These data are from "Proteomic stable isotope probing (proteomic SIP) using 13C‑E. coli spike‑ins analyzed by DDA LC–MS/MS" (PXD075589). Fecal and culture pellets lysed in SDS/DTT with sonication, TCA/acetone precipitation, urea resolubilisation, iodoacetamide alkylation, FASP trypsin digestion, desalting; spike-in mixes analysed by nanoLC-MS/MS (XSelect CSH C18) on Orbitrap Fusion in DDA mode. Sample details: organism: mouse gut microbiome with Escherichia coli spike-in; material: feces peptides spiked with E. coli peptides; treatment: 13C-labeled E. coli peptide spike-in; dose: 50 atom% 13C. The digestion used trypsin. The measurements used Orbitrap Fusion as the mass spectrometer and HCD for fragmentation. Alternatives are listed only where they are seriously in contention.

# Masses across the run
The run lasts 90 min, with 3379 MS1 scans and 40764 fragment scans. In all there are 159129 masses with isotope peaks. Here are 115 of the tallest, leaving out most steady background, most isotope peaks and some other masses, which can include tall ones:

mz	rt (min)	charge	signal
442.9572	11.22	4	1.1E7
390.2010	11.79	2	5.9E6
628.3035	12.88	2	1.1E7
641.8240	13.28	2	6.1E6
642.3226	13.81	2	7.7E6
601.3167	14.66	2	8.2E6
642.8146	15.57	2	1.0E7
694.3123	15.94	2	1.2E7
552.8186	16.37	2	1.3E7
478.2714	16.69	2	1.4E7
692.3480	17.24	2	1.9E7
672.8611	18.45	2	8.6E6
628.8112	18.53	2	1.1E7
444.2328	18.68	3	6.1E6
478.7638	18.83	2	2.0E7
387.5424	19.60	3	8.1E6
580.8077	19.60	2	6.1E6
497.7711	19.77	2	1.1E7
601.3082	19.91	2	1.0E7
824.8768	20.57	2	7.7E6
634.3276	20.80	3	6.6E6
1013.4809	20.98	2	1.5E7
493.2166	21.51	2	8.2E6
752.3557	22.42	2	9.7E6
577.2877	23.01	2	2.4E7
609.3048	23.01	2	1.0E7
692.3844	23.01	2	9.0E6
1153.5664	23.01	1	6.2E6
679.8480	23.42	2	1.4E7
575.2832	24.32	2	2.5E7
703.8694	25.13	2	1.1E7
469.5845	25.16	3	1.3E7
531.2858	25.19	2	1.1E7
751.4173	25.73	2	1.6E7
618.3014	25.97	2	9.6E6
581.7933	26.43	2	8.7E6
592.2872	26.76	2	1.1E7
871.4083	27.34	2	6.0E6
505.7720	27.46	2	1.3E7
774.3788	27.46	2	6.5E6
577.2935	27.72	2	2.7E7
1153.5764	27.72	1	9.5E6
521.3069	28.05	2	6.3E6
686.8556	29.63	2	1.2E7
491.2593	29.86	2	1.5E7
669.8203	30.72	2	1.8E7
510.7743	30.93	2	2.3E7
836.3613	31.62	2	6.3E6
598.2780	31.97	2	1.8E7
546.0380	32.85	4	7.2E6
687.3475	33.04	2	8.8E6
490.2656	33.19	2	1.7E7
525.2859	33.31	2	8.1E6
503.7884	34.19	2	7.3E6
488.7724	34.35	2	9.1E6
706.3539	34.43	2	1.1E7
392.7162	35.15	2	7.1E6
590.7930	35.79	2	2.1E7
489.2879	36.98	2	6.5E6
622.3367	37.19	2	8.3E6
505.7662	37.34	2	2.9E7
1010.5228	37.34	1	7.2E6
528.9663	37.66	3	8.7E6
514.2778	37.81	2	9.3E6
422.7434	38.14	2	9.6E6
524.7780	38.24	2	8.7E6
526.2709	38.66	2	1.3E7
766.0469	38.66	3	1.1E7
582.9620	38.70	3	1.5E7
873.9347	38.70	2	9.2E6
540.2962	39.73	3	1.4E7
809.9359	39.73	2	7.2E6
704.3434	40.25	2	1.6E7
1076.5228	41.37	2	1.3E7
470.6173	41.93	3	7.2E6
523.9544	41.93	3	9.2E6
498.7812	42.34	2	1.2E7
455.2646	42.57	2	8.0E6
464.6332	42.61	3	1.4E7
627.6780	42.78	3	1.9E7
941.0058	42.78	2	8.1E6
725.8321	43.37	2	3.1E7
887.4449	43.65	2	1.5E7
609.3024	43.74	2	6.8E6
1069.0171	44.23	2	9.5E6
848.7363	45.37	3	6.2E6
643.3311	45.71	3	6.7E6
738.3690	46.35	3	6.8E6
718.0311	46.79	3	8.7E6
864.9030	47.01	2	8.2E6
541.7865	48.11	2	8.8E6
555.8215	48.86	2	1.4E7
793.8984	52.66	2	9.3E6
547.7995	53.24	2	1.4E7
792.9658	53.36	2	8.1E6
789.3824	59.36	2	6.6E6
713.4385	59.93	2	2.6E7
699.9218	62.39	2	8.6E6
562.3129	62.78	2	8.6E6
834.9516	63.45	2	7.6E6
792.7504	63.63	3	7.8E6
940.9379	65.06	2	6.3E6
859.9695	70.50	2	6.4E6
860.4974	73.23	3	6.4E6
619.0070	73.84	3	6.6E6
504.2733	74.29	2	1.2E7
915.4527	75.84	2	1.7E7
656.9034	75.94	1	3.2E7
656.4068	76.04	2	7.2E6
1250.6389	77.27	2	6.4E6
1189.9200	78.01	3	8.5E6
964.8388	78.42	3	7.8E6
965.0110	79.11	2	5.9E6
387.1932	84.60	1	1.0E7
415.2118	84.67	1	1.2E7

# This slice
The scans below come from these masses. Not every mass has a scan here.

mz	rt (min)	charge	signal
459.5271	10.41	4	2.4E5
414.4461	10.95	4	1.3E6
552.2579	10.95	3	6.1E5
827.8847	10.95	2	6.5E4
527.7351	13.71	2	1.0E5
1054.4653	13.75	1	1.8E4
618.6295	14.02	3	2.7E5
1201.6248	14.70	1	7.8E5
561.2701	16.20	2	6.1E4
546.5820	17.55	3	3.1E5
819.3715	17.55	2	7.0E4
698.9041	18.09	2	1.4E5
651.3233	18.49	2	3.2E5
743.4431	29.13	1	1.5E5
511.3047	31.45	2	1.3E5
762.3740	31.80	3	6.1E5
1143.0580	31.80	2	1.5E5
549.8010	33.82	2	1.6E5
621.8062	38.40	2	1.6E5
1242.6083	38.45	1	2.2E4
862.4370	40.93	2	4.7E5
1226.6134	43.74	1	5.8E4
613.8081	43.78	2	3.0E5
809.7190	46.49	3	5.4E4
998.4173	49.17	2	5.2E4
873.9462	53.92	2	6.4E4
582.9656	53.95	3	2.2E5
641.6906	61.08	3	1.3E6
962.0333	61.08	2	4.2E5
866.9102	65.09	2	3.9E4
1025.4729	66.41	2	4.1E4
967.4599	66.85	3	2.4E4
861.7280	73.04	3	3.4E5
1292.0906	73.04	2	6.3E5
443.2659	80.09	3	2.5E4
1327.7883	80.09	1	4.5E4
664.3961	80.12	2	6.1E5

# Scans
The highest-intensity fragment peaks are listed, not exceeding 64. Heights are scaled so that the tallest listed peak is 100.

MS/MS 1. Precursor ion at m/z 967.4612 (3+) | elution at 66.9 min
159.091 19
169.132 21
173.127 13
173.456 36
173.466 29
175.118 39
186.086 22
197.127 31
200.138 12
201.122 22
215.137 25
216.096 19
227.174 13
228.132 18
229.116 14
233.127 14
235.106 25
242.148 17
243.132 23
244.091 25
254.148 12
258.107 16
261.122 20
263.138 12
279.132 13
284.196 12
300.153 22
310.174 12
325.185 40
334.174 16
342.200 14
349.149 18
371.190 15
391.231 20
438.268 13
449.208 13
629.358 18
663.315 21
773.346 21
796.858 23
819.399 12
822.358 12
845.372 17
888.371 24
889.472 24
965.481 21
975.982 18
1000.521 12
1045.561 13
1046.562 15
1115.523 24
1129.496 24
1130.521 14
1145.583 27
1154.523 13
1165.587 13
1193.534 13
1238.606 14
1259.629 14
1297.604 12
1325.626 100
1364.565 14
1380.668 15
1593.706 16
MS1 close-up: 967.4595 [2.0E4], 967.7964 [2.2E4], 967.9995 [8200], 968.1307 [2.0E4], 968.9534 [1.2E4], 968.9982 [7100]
Matches: not identified

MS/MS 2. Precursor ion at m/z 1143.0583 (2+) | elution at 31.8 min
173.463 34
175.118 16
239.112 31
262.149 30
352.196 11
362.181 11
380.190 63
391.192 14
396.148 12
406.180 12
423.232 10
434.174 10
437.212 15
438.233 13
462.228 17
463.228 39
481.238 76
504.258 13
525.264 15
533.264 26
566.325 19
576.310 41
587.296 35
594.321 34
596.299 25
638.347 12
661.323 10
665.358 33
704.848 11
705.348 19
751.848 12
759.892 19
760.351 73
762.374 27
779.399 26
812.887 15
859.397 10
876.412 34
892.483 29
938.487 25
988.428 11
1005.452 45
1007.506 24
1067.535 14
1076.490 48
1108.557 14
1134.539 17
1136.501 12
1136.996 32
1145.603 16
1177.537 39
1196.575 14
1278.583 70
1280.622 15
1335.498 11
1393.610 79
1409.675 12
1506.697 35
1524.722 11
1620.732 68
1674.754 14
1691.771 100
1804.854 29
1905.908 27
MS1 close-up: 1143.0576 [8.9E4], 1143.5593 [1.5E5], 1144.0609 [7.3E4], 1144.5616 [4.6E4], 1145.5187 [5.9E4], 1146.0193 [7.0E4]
Matches:
#1 LEHTIANADNTAENLQASESR picked at isotope +1 [probable]
Marked peaks:
y1+	175.118
y2+	262.149
a3+	352.196
b3-H2O+	362.181
b3+	380.190
y3+	391.192
internal HTIA	423.232
b4-H2O+	463.228
b4+	481.238
a5+	566.325
b5-H2O+	576.310
b5+	594.321
b6+	665.358
b7-NH3+	762.374
b7+	779.399
b16-H2O++	859.397

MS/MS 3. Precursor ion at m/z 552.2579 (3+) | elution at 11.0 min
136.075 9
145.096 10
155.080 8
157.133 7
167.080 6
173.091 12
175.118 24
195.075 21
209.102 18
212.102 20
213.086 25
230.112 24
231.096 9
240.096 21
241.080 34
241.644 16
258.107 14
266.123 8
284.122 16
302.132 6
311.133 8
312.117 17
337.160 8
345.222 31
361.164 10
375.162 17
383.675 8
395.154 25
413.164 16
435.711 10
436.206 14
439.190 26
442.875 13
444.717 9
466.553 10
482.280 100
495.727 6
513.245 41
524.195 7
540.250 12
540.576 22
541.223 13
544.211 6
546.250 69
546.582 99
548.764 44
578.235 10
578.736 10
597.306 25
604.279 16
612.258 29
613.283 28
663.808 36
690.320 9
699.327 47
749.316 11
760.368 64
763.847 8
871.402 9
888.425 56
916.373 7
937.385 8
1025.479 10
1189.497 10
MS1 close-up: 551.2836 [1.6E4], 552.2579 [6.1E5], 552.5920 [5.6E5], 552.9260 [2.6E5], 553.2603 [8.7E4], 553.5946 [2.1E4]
Matches:
#1 QEATEAHQYDHGLR [secure]
Marked peaks:
immonium Y	136.075
internal AT-CO	145.096
internal AT-H2O	155.080
internal AT	173.091
y1+	175.118
internal AH	209.102
internal TE-H2O	213.086
a2+	230.112
internal TE	231.096
b2-H2O+	240.096
b2-NH3+	241.080
y4++	241.644
b2+	258.107
internal HQ	266.123
internal EAT-H2O	284.122
internal EAT	302.132
b3-H2O+	311.133
b3-NH3+	312.117
internal AHQ	337.160
y3+	345.222
b7-H2O++	375.162
b4-NH3+	413.164
y7-H2O++	435.711
y7-NH3++	436.206
b8-H2O++	439.190
y11+++	442.875
y7++	444.717
y12+++	466.553
y4+	482.280
y8++	513.245
y9-NH3++	540.250
b5-H2O+	541.223
internal HQYD	544.211
prec-H2O+++	546.250
prec-NH3+++	546.582
y9++	548.764
b10-H2O++	578.235
b10-H2O++ iso1	578.736
y5+	597.306
y10-H2O++	604.279
b6-H2O+	612.258
y10++	613.283
y11++	663.808
y12-H2O++	690.320
y12++	699.327
b7-H2O+	749.316
y6+	760.368
y13++	763.847
y7-NH3+	871.402
y7+	888.425
y8+	1025.479

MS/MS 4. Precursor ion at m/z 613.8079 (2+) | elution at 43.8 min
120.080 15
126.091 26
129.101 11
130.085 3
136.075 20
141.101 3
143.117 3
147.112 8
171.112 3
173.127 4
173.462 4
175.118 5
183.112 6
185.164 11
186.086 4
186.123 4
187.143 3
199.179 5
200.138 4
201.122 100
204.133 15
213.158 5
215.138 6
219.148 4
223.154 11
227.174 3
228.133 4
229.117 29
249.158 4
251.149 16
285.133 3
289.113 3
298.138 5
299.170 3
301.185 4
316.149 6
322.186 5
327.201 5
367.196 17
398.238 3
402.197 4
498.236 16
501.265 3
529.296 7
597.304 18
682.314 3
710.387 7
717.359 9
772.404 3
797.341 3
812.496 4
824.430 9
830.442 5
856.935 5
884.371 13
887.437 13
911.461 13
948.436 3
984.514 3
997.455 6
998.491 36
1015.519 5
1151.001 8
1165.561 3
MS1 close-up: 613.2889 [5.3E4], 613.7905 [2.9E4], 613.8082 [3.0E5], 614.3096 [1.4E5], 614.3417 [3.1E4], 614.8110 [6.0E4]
Matches:
#1 DLSSNIVMYGK [secure]
Marked peaks:
y1-H2O+	129.101
y1-NH3+	130.085
immonium Y	136.075
y1+	147.112
internal IV-CO	185.164
y2-H2O+	186.123
internal NI-CO	200.138
a2+	201.122
y2+	204.133
internal IV	213.158
internal NI	228.133
b2+	229.117
internal SSN	289.113
b3-H2O+	298.138
b3+	316.149
internal NIV	327.201
y3+	367.196
internal LSSN	402.197
y4+	498.236
y5+	597.304
y6+	710.387
y7+	824.430
y8+	911.461
y9+	998.491

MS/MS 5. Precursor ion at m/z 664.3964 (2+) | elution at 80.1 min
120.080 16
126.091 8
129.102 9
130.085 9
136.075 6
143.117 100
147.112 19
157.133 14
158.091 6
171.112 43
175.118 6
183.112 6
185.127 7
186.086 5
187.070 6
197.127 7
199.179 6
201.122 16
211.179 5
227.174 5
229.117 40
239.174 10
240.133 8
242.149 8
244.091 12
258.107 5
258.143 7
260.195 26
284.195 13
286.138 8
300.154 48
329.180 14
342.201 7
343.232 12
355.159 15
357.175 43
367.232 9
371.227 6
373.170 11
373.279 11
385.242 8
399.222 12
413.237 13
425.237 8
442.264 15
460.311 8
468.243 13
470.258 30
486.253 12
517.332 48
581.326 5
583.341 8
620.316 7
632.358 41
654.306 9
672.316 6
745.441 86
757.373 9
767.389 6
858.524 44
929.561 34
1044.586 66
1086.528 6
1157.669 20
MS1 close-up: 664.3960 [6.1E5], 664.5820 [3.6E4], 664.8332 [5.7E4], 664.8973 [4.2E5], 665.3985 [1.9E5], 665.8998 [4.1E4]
Matches:
#1 GIIDAILDGSILK [secure]
Marked peaks:
y1-H2O+	129.102
y1-NH3+	130.085
a2+	143.117
y1+	147.112
internal AI-CO	157.133
b2+	171.112
internal SI-H2O	183.112
internal AI	185.127
internal DA	187.070
internal II-CO	199.179
internal SI	201.122
internal II	227.174
internal ID	229.117
internal GSI-H2O	240.133
internal GSI	258.143
y2+	260.195
b3+	284.195
internal LDG	286.138
internal IDA	300.154
internal IID	342.201
a4+	371.227
internal LDGS	373.170
y3+	373.279
b4+	399.222
internal IIDA	413.237
a5+	442.264
y4+	460.311
b5+	470.258
y5+	517.332
b6+	583.341
y6+	632.358
y7+	745.441
y8+	858.524
y9+	929.561
y10+	1044.586
y11+	1157.669

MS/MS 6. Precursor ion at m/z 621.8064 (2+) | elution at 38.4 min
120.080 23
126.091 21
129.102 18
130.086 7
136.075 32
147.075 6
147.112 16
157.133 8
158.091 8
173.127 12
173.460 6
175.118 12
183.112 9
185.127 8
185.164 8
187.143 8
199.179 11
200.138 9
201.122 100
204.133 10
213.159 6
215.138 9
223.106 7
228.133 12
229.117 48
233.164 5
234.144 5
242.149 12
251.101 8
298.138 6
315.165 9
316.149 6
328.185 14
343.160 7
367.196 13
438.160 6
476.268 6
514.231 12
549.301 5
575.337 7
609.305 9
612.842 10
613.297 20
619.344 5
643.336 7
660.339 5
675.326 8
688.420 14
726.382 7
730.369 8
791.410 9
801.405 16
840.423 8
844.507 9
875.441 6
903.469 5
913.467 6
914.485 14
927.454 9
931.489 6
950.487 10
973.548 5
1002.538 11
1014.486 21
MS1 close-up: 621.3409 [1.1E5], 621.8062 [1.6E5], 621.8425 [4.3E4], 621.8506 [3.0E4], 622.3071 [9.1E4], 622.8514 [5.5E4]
Relative to scan 4, this peptide measures about 16.00 Da heavier. Shared peaks include scan 4's b2+, b3+, y1+, y2+ and y3+. Moved by the same mass: scan 4's y4+ to 514.231, y5+ to 613.297, y6+ to 726.382, y7+ to 840.423, y8+ to 927.454.
Matches:
#1 DLSSNIVM(ox)YGK [secure]
Marked peaks:
y1-H2O+	129.102
y1-NH3+	130.086
immonium Y	136.075
y1+	147.112
internal IV-CO	185.164
internal NI-CO	200.138
a2+	201.122
y2+	204.133
internal IV	213.159
internal NI	228.133
b2+	229.117
b3-H2O+	298.138
internal SNI	315.165
b3+	316.149
y3+	367.196
y4+	514.231
y5-CH4SO+	549.301
y5+	613.297
y6+	726.382
y7+	840.423
y8+	927.454
y9-CH4SO+	950.487
y9+	1014.486

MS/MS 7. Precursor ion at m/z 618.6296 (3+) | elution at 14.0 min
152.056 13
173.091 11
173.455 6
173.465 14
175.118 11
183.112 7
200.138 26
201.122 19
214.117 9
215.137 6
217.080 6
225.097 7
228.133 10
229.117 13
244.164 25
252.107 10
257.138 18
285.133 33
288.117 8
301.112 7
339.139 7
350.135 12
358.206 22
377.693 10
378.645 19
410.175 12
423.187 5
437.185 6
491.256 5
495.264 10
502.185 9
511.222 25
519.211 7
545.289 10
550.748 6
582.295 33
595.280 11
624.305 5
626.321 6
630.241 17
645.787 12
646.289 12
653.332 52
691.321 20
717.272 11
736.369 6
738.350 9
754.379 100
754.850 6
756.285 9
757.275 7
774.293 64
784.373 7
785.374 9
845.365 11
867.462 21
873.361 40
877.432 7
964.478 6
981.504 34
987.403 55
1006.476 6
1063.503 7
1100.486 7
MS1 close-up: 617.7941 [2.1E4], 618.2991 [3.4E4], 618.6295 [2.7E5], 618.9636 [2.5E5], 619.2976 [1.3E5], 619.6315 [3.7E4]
Matches:
#1 HFGC(cam)QSGVNITASHNPK [secure]
Marked peaks:
internal TA	173.091
internal NI-CO	200.138
internal VN	214.117
internal IT	215.137
internal SH	225.097
internal NI	228.133
y2+	244.164
internal HN	252.107
a2+	257.138
b2+	285.133
internal SHN	339.139
b6-H2O++	350.135
y3+	358.206
y7++	377.693
b7-H2O++	378.645
internal ASHN	410.175
b8++	437.185
y9++	491.256
y4+	495.264
b4+	502.185
b10++	550.748
y5+	582.295
b5+	630.241
y6+	653.332
b6+	717.272
y7-H2O+	736.369
y7+	754.379
b7-H2O+	756.285
b7+	774.293
y15++	785.374
a8+	845.365
y8+	867.462
b8+	873.361
y9-NH3+	964.478
y9+	981.504
b9+	987.403
b10+	1100.486

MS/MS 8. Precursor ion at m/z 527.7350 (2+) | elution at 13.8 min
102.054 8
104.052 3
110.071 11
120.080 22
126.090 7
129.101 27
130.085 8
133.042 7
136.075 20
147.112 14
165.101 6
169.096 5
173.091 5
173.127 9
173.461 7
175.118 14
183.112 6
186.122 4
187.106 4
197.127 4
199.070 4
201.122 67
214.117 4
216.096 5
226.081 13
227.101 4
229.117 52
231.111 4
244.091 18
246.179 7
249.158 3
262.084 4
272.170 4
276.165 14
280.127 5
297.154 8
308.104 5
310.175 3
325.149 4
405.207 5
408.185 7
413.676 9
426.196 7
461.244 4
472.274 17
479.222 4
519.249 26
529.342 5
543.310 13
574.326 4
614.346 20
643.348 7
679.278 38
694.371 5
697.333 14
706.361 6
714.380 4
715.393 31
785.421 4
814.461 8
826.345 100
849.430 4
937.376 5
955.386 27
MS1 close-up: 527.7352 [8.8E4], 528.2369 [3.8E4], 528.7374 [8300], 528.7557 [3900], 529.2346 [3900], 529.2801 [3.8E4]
Matches:
#1 VEFC(cam)NETR [secure]
Marked peaks:
immonium E	102.054
immonium F	120.080
immonium C(cam)	133.042
y1+	175.118
a2+	201.122
internal NE-CO	216.096
internal NE-H2O	226.081
b2+	229.117
internal NE	244.091
y2+	276.165
internal FC(cam)	308.104
y3+	405.207
y6++	413.676
y4+	519.249
y5+	679.278
y6+	826.345
y7-H2O+	937.376
y7+	955.386

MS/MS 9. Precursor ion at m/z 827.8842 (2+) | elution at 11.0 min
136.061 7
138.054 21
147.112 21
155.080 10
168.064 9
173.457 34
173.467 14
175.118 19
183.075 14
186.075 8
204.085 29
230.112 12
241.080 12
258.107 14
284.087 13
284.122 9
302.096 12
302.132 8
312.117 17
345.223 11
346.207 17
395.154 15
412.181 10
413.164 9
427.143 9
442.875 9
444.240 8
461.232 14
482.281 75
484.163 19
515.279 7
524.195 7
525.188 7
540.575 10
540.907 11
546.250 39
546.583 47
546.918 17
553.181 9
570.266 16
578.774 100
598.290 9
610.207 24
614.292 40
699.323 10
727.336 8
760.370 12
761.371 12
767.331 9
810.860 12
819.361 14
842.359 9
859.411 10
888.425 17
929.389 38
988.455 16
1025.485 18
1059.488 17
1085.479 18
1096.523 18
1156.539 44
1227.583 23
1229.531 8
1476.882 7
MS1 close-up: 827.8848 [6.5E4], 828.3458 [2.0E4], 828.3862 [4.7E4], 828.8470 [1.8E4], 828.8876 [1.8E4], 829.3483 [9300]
Same neutral mass as scan 3, at another charge and at about the same time. The peaks in common include scan 3's b2+, y1+, y3+, y4+, y6+, y7+, y8+ and y12++.
Matches:
#1 QEATEAHQYDHGLR [secure]
Marked peaks:
y1+	175.118
a2+	230.112
b2-NH3+	241.080
b2+	258.107
internal EAT-H2O	284.122
internal EAT	302.132
b3-NH3+	312.117
y3+	345.223
b4-H2O+	412.181
b4-NH3+	413.164
y4+	482.281
y12++	699.323
y6+	760.370
b7+	767.331
prec-NH3++	819.361
y7+	888.425
y8+	1025.485
y9+	1096.523

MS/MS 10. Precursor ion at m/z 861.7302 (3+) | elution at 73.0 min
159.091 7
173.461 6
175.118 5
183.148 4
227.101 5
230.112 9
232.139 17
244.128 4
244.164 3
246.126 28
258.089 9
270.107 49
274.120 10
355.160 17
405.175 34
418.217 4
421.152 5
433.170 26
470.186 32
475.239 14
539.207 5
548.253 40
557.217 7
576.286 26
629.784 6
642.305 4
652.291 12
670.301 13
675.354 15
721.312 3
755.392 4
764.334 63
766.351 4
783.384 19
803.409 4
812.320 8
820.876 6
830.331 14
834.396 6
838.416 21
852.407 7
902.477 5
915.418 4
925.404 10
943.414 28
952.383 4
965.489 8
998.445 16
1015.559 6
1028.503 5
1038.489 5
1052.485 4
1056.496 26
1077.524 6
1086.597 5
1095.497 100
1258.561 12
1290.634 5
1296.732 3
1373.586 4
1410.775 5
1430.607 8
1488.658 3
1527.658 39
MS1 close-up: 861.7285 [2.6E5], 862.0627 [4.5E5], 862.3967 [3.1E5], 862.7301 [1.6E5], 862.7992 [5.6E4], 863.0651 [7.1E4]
Matches:
#1 C(cam)IPEQDSLLPGDYPC(cam)YVTGWGR [secure]
Marked peaks:
immonium W	159.091
y1+	175.118
internal PE	227.101
y2+	232.139
a2+	246.126
internal PC(cam)	258.089
internal PGD	270.107
b2+	274.120
internal PEQ	355.160
y3+	418.217
internal YPC(cam)	421.152
internal PGDY	433.170
internal PEQD	470.186
y4+	475.239
y9++	548.253
internal PEQDS	557.217
y5+	576.286
y10++	629.784
internal PEQDSL	670.301
y6+	675.354
y13++	764.334
b7-H2O+	812.320
y14++	820.876
b7+	830.331
y7+	838.416
a8+	915.418
b8-H2O+	925.404
b8+	943.414
y8+	998.445
a9+	1028.503
b9-H2O+	1038.489
b9+	1056.496
y9+	1095.497
y10+	1258.561
y11+	1373.586
y12+	1430.607
b13+	1488.658
y13+	1527.658

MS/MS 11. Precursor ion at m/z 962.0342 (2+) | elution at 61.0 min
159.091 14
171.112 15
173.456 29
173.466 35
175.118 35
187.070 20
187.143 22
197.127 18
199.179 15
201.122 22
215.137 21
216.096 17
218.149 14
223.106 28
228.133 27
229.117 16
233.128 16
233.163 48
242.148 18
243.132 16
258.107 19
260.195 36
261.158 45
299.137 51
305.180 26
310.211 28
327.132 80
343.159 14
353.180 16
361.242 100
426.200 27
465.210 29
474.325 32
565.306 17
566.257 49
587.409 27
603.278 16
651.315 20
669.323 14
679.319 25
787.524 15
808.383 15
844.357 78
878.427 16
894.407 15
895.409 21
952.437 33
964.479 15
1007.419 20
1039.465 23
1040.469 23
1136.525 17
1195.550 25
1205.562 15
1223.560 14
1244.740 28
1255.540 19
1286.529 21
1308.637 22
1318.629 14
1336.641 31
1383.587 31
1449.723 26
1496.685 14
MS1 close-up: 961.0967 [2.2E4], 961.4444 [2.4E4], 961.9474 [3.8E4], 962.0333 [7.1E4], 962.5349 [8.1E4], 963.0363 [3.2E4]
Matches:
#1 GLGEAGGHSQIESILITIK [secure]
Marked peaks:
b2+	171.112
b3+	228.133
internal GEA	258.107
y2+	260.195
y3+	361.242
y4+	474.325
y5+	587.409
b13-H2O++	603.278
y7+	787.524
b10+	894.407
b12+	1136.525
b13+	1223.560
y11+	1244.740
a14+	1308.637
b14-H2O+	1318.629
b14+	1336.641
b15+	1449.723
Apparently also in the isolation window: YYVLGATFYPGPEC(cam)ER, charge 2, m/z 961.45; its peaks: y1+ 175.118, b2+ 327.132, b3+ 426.200, y7+ 844.357, y8+ 1007.419, y10+ 1255.540, y12+ 1383.587

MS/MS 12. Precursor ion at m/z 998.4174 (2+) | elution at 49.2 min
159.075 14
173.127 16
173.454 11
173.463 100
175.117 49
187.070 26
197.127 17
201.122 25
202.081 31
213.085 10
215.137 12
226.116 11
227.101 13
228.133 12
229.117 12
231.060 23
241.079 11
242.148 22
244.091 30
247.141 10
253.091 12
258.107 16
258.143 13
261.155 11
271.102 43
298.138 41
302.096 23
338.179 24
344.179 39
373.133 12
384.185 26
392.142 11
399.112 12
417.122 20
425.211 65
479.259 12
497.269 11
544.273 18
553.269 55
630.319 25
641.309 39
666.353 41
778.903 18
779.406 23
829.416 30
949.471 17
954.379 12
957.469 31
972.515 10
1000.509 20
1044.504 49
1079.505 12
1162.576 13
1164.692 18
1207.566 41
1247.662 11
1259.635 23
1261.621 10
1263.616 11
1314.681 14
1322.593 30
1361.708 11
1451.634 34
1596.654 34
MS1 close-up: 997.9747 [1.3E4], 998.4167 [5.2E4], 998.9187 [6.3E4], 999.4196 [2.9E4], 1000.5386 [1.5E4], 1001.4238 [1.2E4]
Matches:
#1 ADDDQEDYSQYLQSYR [secure]
Marked peaks:
a2+	159.075
y1+	175.117
b2+	187.070
b3+	302.096
y2+	338.179
internal DQE	373.133
b4-H2O+	399.112
b4+	417.122
y3+	425.211
y4+	553.269
y5+	666.353
y6+	829.416
y15-NH3++	954.379
y7+	957.469
y8+	1044.504
y9+	1207.566
y10+	1322.593
y11+	1451.634

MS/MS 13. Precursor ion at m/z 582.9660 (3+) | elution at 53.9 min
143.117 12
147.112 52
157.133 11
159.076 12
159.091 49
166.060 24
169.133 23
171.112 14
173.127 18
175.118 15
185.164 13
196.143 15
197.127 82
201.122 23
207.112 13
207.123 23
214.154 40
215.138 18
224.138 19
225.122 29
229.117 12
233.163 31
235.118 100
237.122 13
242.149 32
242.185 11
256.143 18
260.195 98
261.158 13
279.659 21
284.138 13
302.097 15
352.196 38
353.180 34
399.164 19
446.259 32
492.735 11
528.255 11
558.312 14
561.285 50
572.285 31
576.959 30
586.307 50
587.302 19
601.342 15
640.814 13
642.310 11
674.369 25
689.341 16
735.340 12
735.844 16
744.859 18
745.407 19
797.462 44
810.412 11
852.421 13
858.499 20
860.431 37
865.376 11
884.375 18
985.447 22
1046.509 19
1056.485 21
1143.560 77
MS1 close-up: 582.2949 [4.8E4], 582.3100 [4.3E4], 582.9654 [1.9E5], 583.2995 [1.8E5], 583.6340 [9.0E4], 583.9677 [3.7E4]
Matches:
#1 QLQPHPWDALDAN(deam)LK [secure]
Marked peaks:
y1+	147.112
immonium W	159.091
internal LD-CO	201.122
internal PH-CO	207.123
a2+	214.154
b2-H2O+	224.138
b2-NH3+	225.122
internal LD	229.117
internal PH	235.118
b2+	242.149
y2-H2O+	242.185
internal PW-CO	256.143
y2+	260.195
internal PW	284.138
internal DAN(deam)	302.097
b3-H2O+	352.196
b3-NH3+	353.180
internal PWD	399.164
y4+	446.259
b8-H2O++	492.735
b9-H2O++	528.255
y5+	561.285
y10++	572.285
prec-H2O+++	576.959
b5-H2O+	586.307
y11++	640.814
b11-H2O++	642.310
y6+	674.369
y12++	689.341
b13-H2O++	735.340
b13-H2O++ iso1	735.844
y13-NH3++	744.859
y7+	745.407
y8+	860.431
b8-NH3+	985.447
y9+	1046.509
b9-NH3+	1056.485
y10+	1143.560

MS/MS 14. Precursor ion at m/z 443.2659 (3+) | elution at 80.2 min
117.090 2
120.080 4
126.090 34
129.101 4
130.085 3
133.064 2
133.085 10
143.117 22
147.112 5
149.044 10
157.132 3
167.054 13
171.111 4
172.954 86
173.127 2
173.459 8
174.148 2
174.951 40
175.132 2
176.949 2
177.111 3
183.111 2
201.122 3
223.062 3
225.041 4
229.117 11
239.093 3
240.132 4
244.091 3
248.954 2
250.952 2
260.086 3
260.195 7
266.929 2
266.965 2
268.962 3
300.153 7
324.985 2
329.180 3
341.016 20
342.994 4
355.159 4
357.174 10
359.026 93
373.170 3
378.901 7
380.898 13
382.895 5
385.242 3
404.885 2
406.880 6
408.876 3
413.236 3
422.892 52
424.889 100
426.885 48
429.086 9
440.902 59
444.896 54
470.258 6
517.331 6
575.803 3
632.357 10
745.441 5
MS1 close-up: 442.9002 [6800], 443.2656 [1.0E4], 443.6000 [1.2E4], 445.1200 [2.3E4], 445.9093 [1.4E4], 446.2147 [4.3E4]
The same neutral mass as scan 5, in a different charge state and at about the same time. Shared peaks include scan 5's b2+, b5+, y1+, y2+, y5+, y6+ and y7+.
Matches:
#1 GIIDAILDGSILK [probable]
Marked peaks:
y1-H2O+	129.101
y1-NH3+	130.085
a2+	143.117
y1+	147.112
b2+	171.111
y2+	260.195
b5+	470.258
y5+	517.331
y6+	632.357
y7+	745.441

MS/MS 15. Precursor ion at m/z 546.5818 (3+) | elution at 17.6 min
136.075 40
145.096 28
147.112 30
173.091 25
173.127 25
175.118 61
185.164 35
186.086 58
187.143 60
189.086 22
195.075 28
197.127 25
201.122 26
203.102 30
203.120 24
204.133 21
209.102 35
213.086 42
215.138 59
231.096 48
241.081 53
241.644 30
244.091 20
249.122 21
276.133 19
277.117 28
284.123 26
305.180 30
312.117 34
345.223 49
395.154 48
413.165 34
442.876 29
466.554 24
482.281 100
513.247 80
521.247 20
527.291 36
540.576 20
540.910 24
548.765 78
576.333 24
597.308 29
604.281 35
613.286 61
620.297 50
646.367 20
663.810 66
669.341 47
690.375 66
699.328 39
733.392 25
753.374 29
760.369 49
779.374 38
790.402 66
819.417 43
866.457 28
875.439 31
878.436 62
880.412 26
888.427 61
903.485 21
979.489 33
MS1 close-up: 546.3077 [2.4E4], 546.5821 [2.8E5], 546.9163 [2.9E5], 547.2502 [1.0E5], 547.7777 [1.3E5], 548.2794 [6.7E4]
Against scan 3, the neutral mass is about 17.03 Da lighter. Recurring here: scan 3's y7+, y8++, y9++, y10++, y11++, y11+++, y12++ and y12+++. Shifted by that mass: that scan's b2+ to 241.081.
Matches:
#1 (pyro)-QEATEAHQYDHGLR [secure]
Marked peaks:
immonium Y	136.075
internal AT-CO	145.096
internal AT	173.091
y1+	175.118
internal TE-CO	203.102
internal AH	209.102
a2+	213.086
internal TE	231.096
b2+	241.081
y4++	241.644
a3+	284.123
b3+	312.117
y3+	345.223
b4-H2O+	395.154
b4+	413.165
y11+++	442.876
y12+++	466.554
y4+	482.281
y8++	513.247
prec-H2O+++	540.576
prec-H2O+++ iso1	540.910
y9++	548.765
y5+	597.308
y10-H2O++	604.281
y10++	613.286
y11++	663.810
y12++	699.328
y6+	760.369
y7+	888.427

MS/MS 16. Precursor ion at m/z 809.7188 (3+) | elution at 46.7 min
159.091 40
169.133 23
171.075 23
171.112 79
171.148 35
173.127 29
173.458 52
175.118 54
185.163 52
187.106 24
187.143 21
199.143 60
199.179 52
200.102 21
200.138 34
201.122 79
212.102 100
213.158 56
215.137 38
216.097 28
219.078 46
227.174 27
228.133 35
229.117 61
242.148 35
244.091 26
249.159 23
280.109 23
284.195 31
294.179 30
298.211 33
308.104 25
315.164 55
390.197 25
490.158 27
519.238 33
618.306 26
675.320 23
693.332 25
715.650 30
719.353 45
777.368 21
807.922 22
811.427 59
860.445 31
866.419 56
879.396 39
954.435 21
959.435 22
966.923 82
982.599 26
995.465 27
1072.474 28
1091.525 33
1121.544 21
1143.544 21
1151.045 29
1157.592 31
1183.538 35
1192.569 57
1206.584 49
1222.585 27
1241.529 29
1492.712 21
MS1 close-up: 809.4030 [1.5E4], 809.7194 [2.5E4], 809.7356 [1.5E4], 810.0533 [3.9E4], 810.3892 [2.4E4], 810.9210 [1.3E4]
Matches:
#1 AVLPNPQDLGENYHGETSIGC(cam)R [probable]
Marked peaks:
b2+	171.112
y1+	175.118
b3+	284.195
y6-H2O+	675.320
y6+	693.332
y8+	879.396
y17++	966.923
y19++	1072.474

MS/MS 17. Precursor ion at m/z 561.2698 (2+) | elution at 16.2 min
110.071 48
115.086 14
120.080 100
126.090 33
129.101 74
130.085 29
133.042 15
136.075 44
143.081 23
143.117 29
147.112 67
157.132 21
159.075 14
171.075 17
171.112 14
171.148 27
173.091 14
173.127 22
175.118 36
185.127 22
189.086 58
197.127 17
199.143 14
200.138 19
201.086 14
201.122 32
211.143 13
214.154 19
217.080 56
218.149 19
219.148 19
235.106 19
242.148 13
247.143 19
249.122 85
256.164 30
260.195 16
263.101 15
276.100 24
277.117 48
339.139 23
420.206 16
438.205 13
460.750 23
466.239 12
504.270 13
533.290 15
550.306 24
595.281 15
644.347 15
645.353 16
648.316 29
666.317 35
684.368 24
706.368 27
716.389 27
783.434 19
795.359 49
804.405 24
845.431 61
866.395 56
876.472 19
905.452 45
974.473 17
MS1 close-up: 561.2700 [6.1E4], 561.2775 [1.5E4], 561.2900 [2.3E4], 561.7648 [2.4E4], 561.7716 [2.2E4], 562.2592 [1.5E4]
Matches:
#1 SETGVDLSADK [secure]
Marked peaks:
y1-H2O+	129.101
y1-NH3+	130.085
y1+	147.112
a2+	189.086
b2+	217.080
y4+	420.206
y5+	533.290
y6+	648.316
y8+	804.405
y9+	905.452

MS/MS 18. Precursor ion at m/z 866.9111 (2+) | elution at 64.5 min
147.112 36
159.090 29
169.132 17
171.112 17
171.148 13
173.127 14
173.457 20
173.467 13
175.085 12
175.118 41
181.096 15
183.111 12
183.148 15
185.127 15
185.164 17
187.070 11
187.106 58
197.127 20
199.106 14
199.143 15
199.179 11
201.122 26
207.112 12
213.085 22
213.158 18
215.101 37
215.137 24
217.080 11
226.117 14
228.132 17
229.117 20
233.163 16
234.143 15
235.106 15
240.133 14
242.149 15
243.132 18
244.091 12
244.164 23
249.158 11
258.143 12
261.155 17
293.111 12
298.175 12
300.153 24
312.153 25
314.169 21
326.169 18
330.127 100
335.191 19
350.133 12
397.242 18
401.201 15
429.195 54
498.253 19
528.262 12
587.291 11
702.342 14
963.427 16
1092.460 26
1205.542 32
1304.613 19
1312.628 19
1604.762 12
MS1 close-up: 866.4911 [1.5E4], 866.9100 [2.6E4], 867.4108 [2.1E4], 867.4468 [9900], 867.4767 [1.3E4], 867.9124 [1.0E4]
Matches:
#1 DVDVVLEC(cam)TGFYTSK [secure]
Marked peaks:
y1+	147.112
a2+	187.106
b2+	215.101
y2+	234.143
internal VDV	314.169
b3+	330.127
y3+	335.191
a4+	401.201
b4+	429.195
y4+	498.253
b5+	528.262
y6+	702.342
y9+	1092.460
y10+	1205.542
y11+	1304.613

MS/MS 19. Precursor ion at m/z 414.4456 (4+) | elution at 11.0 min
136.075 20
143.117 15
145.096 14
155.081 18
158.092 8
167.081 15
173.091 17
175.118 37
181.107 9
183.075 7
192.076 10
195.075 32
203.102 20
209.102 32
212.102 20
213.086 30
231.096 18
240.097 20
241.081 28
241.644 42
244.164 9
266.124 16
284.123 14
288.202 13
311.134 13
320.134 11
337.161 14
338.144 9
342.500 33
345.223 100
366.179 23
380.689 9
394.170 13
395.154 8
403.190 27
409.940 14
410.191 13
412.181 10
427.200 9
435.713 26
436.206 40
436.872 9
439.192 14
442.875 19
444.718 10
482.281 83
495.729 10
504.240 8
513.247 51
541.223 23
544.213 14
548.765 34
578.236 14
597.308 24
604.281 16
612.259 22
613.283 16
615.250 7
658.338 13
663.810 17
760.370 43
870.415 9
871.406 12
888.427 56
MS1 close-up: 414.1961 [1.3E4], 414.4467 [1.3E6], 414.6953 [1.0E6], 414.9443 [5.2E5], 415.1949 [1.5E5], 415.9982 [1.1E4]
Same neutral mass as scan 9, in a different charge state and at about the same time. Shared peaks include scan 9's y1+, y3+, y4+, y6+ and y7+.
Matches:
#1 QEATEAHQYDHGLR [secure]
Marked peaks:
immonium Y	136.075
internal AT-CO	145.096
internal AT-H2O	155.081
y1-NH3+	158.092
internal AT	173.091
y1+	175.118
internal AH-CO	181.107
internal TE-CO	203.102
internal AH	209.102
internal TE-H2O	213.086
internal TE	231.096
b2-H2O+	240.097
b2-NH3+	241.081
y4++	241.644
internal HQ	266.124
y2+	288.202
b3-H2O+	311.134
internal EAH-H2O	320.134
internal AHQ	337.161
internal EAH	338.144
y8+++	342.500
y3+	345.223
y9+++	366.179
y6++	380.689
prec-H2O++++	409.940
prec-NH3++++	410.191
b4-H2O+	412.181
y7-H2O++	435.713
y7-NH3++	436.206
b8-H2O++	439.192
y11+++	442.875
y7++	444.718
y4+	482.281
y8-H2O++	504.240
y8++	513.247
b5-H2O+	541.223
internal HQYD	544.213
y9++	548.765
b10-H2O++	578.236
y5+	597.308
y10-H2O++	604.281
b6-H2O+	612.259
y10++	613.283
y11++	663.810
y6+	760.370
y7-H2O+	870.415
y7-NH3+	871.406
y7+	888.427

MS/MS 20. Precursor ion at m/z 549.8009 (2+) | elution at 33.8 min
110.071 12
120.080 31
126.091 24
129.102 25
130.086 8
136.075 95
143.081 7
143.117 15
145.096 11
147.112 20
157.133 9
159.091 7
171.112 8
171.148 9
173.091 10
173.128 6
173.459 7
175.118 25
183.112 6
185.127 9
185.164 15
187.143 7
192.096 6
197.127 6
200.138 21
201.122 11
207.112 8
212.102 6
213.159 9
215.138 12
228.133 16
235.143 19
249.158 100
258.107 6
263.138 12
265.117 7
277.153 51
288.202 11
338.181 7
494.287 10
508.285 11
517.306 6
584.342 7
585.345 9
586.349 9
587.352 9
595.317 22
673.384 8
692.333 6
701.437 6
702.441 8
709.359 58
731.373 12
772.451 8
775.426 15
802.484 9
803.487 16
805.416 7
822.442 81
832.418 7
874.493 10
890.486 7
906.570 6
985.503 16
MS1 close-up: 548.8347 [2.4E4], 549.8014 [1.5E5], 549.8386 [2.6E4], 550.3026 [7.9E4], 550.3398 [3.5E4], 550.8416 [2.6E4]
Matches:
#1 LYLNSAVYR [secure]
Marked peaks:
immonium Y	136.075
internal AV-CO	143.117
internal AV	171.112
y1+	175.118
internal LN-CO	200.138
internal LN	228.133
internal VY-CO	235.143
a2+	249.158
internal VY	263.138
b2+	277.153
y2+	338.181
y4+	508.285
y5+	595.317
y6-NH3+	692.333
y6+	709.359
y7-NH3+	805.416
y7+	822.442
y8+	985.503

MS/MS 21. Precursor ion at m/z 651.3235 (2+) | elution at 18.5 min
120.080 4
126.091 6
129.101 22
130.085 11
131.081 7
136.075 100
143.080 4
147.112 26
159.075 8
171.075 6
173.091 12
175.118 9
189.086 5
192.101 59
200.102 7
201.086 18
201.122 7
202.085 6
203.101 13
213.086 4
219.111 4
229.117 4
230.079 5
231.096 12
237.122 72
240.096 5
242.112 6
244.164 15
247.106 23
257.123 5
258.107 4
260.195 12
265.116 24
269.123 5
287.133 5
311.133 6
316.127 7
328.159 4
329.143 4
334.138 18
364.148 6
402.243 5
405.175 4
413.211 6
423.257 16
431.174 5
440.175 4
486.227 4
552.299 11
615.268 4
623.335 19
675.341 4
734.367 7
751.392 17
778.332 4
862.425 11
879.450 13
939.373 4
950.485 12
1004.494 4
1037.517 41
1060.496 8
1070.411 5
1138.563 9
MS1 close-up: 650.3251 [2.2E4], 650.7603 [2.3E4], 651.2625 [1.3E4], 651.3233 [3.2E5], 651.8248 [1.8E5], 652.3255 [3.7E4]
Matches:
#1 YTSAQQAEYLK [secure]
Marked peaks:
y1-H2O+	129.101
y1-NH3+	130.085
internal SA-CO	131.081
immonium Y	136.075
y1+	147.112
internal SA	159.075
internal TS-H2O	171.075
internal AE-CO	173.091
internal TS	189.086
internal AQ	200.102
internal AE	201.086
a2+	237.122
b2-H2O+	247.106
internal QQ	257.123
y2+	260.195
b2+	265.116
internal SAQ-H2O	269.123
internal SAQ	287.133
internal QAE-H2O	311.133
internal AQQ	328.159
internal QAE	329.143
b3-H2O+	334.138
internal AEY	364.148
b4-H2O+	405.175
y3+	423.257
y4+	552.299
y5+	623.335
y6-NH3+	734.367
y6+	751.392
y7-NH3+	862.425
y7+	879.450
y8+	950.485
y9+	1037.517
y10+	1138.563

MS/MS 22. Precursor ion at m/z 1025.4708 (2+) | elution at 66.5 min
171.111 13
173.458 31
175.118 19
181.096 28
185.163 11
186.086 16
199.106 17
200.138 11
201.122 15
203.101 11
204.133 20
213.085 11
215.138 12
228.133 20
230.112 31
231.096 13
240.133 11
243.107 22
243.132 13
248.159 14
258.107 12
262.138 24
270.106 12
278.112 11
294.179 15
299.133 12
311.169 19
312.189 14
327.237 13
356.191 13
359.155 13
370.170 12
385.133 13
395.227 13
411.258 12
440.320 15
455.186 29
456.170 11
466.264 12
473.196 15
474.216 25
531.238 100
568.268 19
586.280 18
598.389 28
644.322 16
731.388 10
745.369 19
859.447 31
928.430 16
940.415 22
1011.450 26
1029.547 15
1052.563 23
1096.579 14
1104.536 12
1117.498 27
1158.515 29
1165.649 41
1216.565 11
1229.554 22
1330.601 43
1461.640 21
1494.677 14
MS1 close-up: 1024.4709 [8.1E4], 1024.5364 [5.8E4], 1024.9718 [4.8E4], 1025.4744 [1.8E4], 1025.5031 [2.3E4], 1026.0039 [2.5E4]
Matches:
#1 TEQNLMTAFAGEC(cam)QAFTK picked at isotope +3 [secure]
Marked peaks:
a2+	203.101
b2-H2O+	213.085
b2+	231.096
y2+	248.159
internal AGE	258.107
internal QNL	356.191
b3+	359.155
y3+	395.227
b4-H2O+	455.186
b4-NH3+	456.170
y4+	466.264
b4+	473.196
b5-H2O+	568.268
b5+	586.280
y8+	940.415
y9+	1011.450
y10+	1158.515
y11+	1229.554
y12+	1330.601
y13+	1461.640

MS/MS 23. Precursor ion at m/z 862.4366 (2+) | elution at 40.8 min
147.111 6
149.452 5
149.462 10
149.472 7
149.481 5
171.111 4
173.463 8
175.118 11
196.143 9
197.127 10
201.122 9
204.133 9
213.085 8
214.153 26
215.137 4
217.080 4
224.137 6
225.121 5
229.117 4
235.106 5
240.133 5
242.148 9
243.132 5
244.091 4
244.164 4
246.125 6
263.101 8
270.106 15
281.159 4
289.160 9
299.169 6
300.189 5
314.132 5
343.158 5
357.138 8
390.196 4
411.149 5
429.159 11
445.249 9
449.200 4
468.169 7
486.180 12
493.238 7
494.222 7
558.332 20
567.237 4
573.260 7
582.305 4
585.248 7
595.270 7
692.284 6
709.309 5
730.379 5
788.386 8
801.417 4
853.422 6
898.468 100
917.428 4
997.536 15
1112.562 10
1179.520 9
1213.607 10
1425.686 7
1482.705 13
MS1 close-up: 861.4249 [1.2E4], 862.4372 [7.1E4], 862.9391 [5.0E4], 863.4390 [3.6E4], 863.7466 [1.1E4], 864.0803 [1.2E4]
Matches:
#1 QIGPDTDVPAGDIGVGGR [secure]
Marked peaks:
internal IG	171.111
y1+	175.118
internal VP	197.127
internal DI-CO	201.122
internal PD	213.085
a2+	214.153
internal DT	217.080
b2-H2O+	224.137
b2-NH3+	225.121
internal DI	229.117
b2+	242.148
internal AGD	244.091
internal GPD	270.106
b3-H2O+	281.159
y3+	289.160
b3+	299.169
internal PDT	314.132
internal GDIG	343.158
internal PDTD	429.159
y5+	445.249
b5-H2O+	493.238
b5-NH3+	494.222
y6+	558.332
b6-NH3+	595.270
b7-H2O+	709.309
y8+	730.379
y9+	801.417
prec-H2O++	853.422
y10+	898.468
y11+	997.536
y12+	1112.562
y13+	1213.607
y15+	1425.686
y16+	1482.705

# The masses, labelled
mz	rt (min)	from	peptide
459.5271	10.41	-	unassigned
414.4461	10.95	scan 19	QEATEAHQYDHGLR
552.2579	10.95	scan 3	QEATEAHQYDHGLR
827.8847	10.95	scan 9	QEATEAHQYDHGLR
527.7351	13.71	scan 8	VEFC(cam)NETR
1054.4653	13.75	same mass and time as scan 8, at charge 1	VEFC(cam)NETR
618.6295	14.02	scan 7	HFGC(cam)QSGVNITASHNPK
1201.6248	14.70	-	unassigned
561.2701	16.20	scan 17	SETGVDLSADK
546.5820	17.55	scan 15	(pyro)-QEATEAHQYDHGLR
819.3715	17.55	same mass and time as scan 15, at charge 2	(pyro)-QEATEAHQYDHGLR
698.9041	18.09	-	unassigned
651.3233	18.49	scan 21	YTSAQQAEYLK
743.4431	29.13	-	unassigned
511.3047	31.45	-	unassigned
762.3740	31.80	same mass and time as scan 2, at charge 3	LEHTIANADNTAENLQASESR picked at isotope +1
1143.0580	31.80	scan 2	LEHTIANADNTAENLQASESR picked at isotope +1
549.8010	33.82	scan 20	LYLNSAVYR
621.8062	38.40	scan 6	DLSSNIVM(ox)YGK
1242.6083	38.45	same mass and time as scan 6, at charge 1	DLSSNIVM(ox)YGK
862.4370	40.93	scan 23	QIGPDTDVPAGDIGVGGR
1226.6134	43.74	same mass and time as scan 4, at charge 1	DLSSNIVMYGK
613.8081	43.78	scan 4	DLSSNIVMYGK
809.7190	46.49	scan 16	AVLPNPQDLGENYHGETSIGC(cam)R
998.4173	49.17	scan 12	ADDDQEDYSQYLQSYR
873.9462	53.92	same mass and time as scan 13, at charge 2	QLQPHPWDALDAN(deam)LK
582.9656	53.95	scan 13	QLQPHPWDALDAN(deam)LK
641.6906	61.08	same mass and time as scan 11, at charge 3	GLGEAGGHSQIESILITIK
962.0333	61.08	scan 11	GLGEAGGHSQIESILITIK
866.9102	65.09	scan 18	DVDVVLEC(cam)TGFYTSK
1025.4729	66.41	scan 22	TEQNLMTAFAGEC(cam)QAFTK picked at isotope +3
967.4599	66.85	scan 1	unassigned
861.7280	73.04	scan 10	C(cam)IPEQDSLLPGDYPC(cam)YVTGWGR
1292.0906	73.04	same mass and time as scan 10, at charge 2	C(cam)IPEQDSLLPGDYPC(cam)YVTGWGR
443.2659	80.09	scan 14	GIIDAILDGSILK
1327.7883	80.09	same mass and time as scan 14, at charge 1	GIIDAILDGSILK
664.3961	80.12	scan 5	GIIDAILDGSILK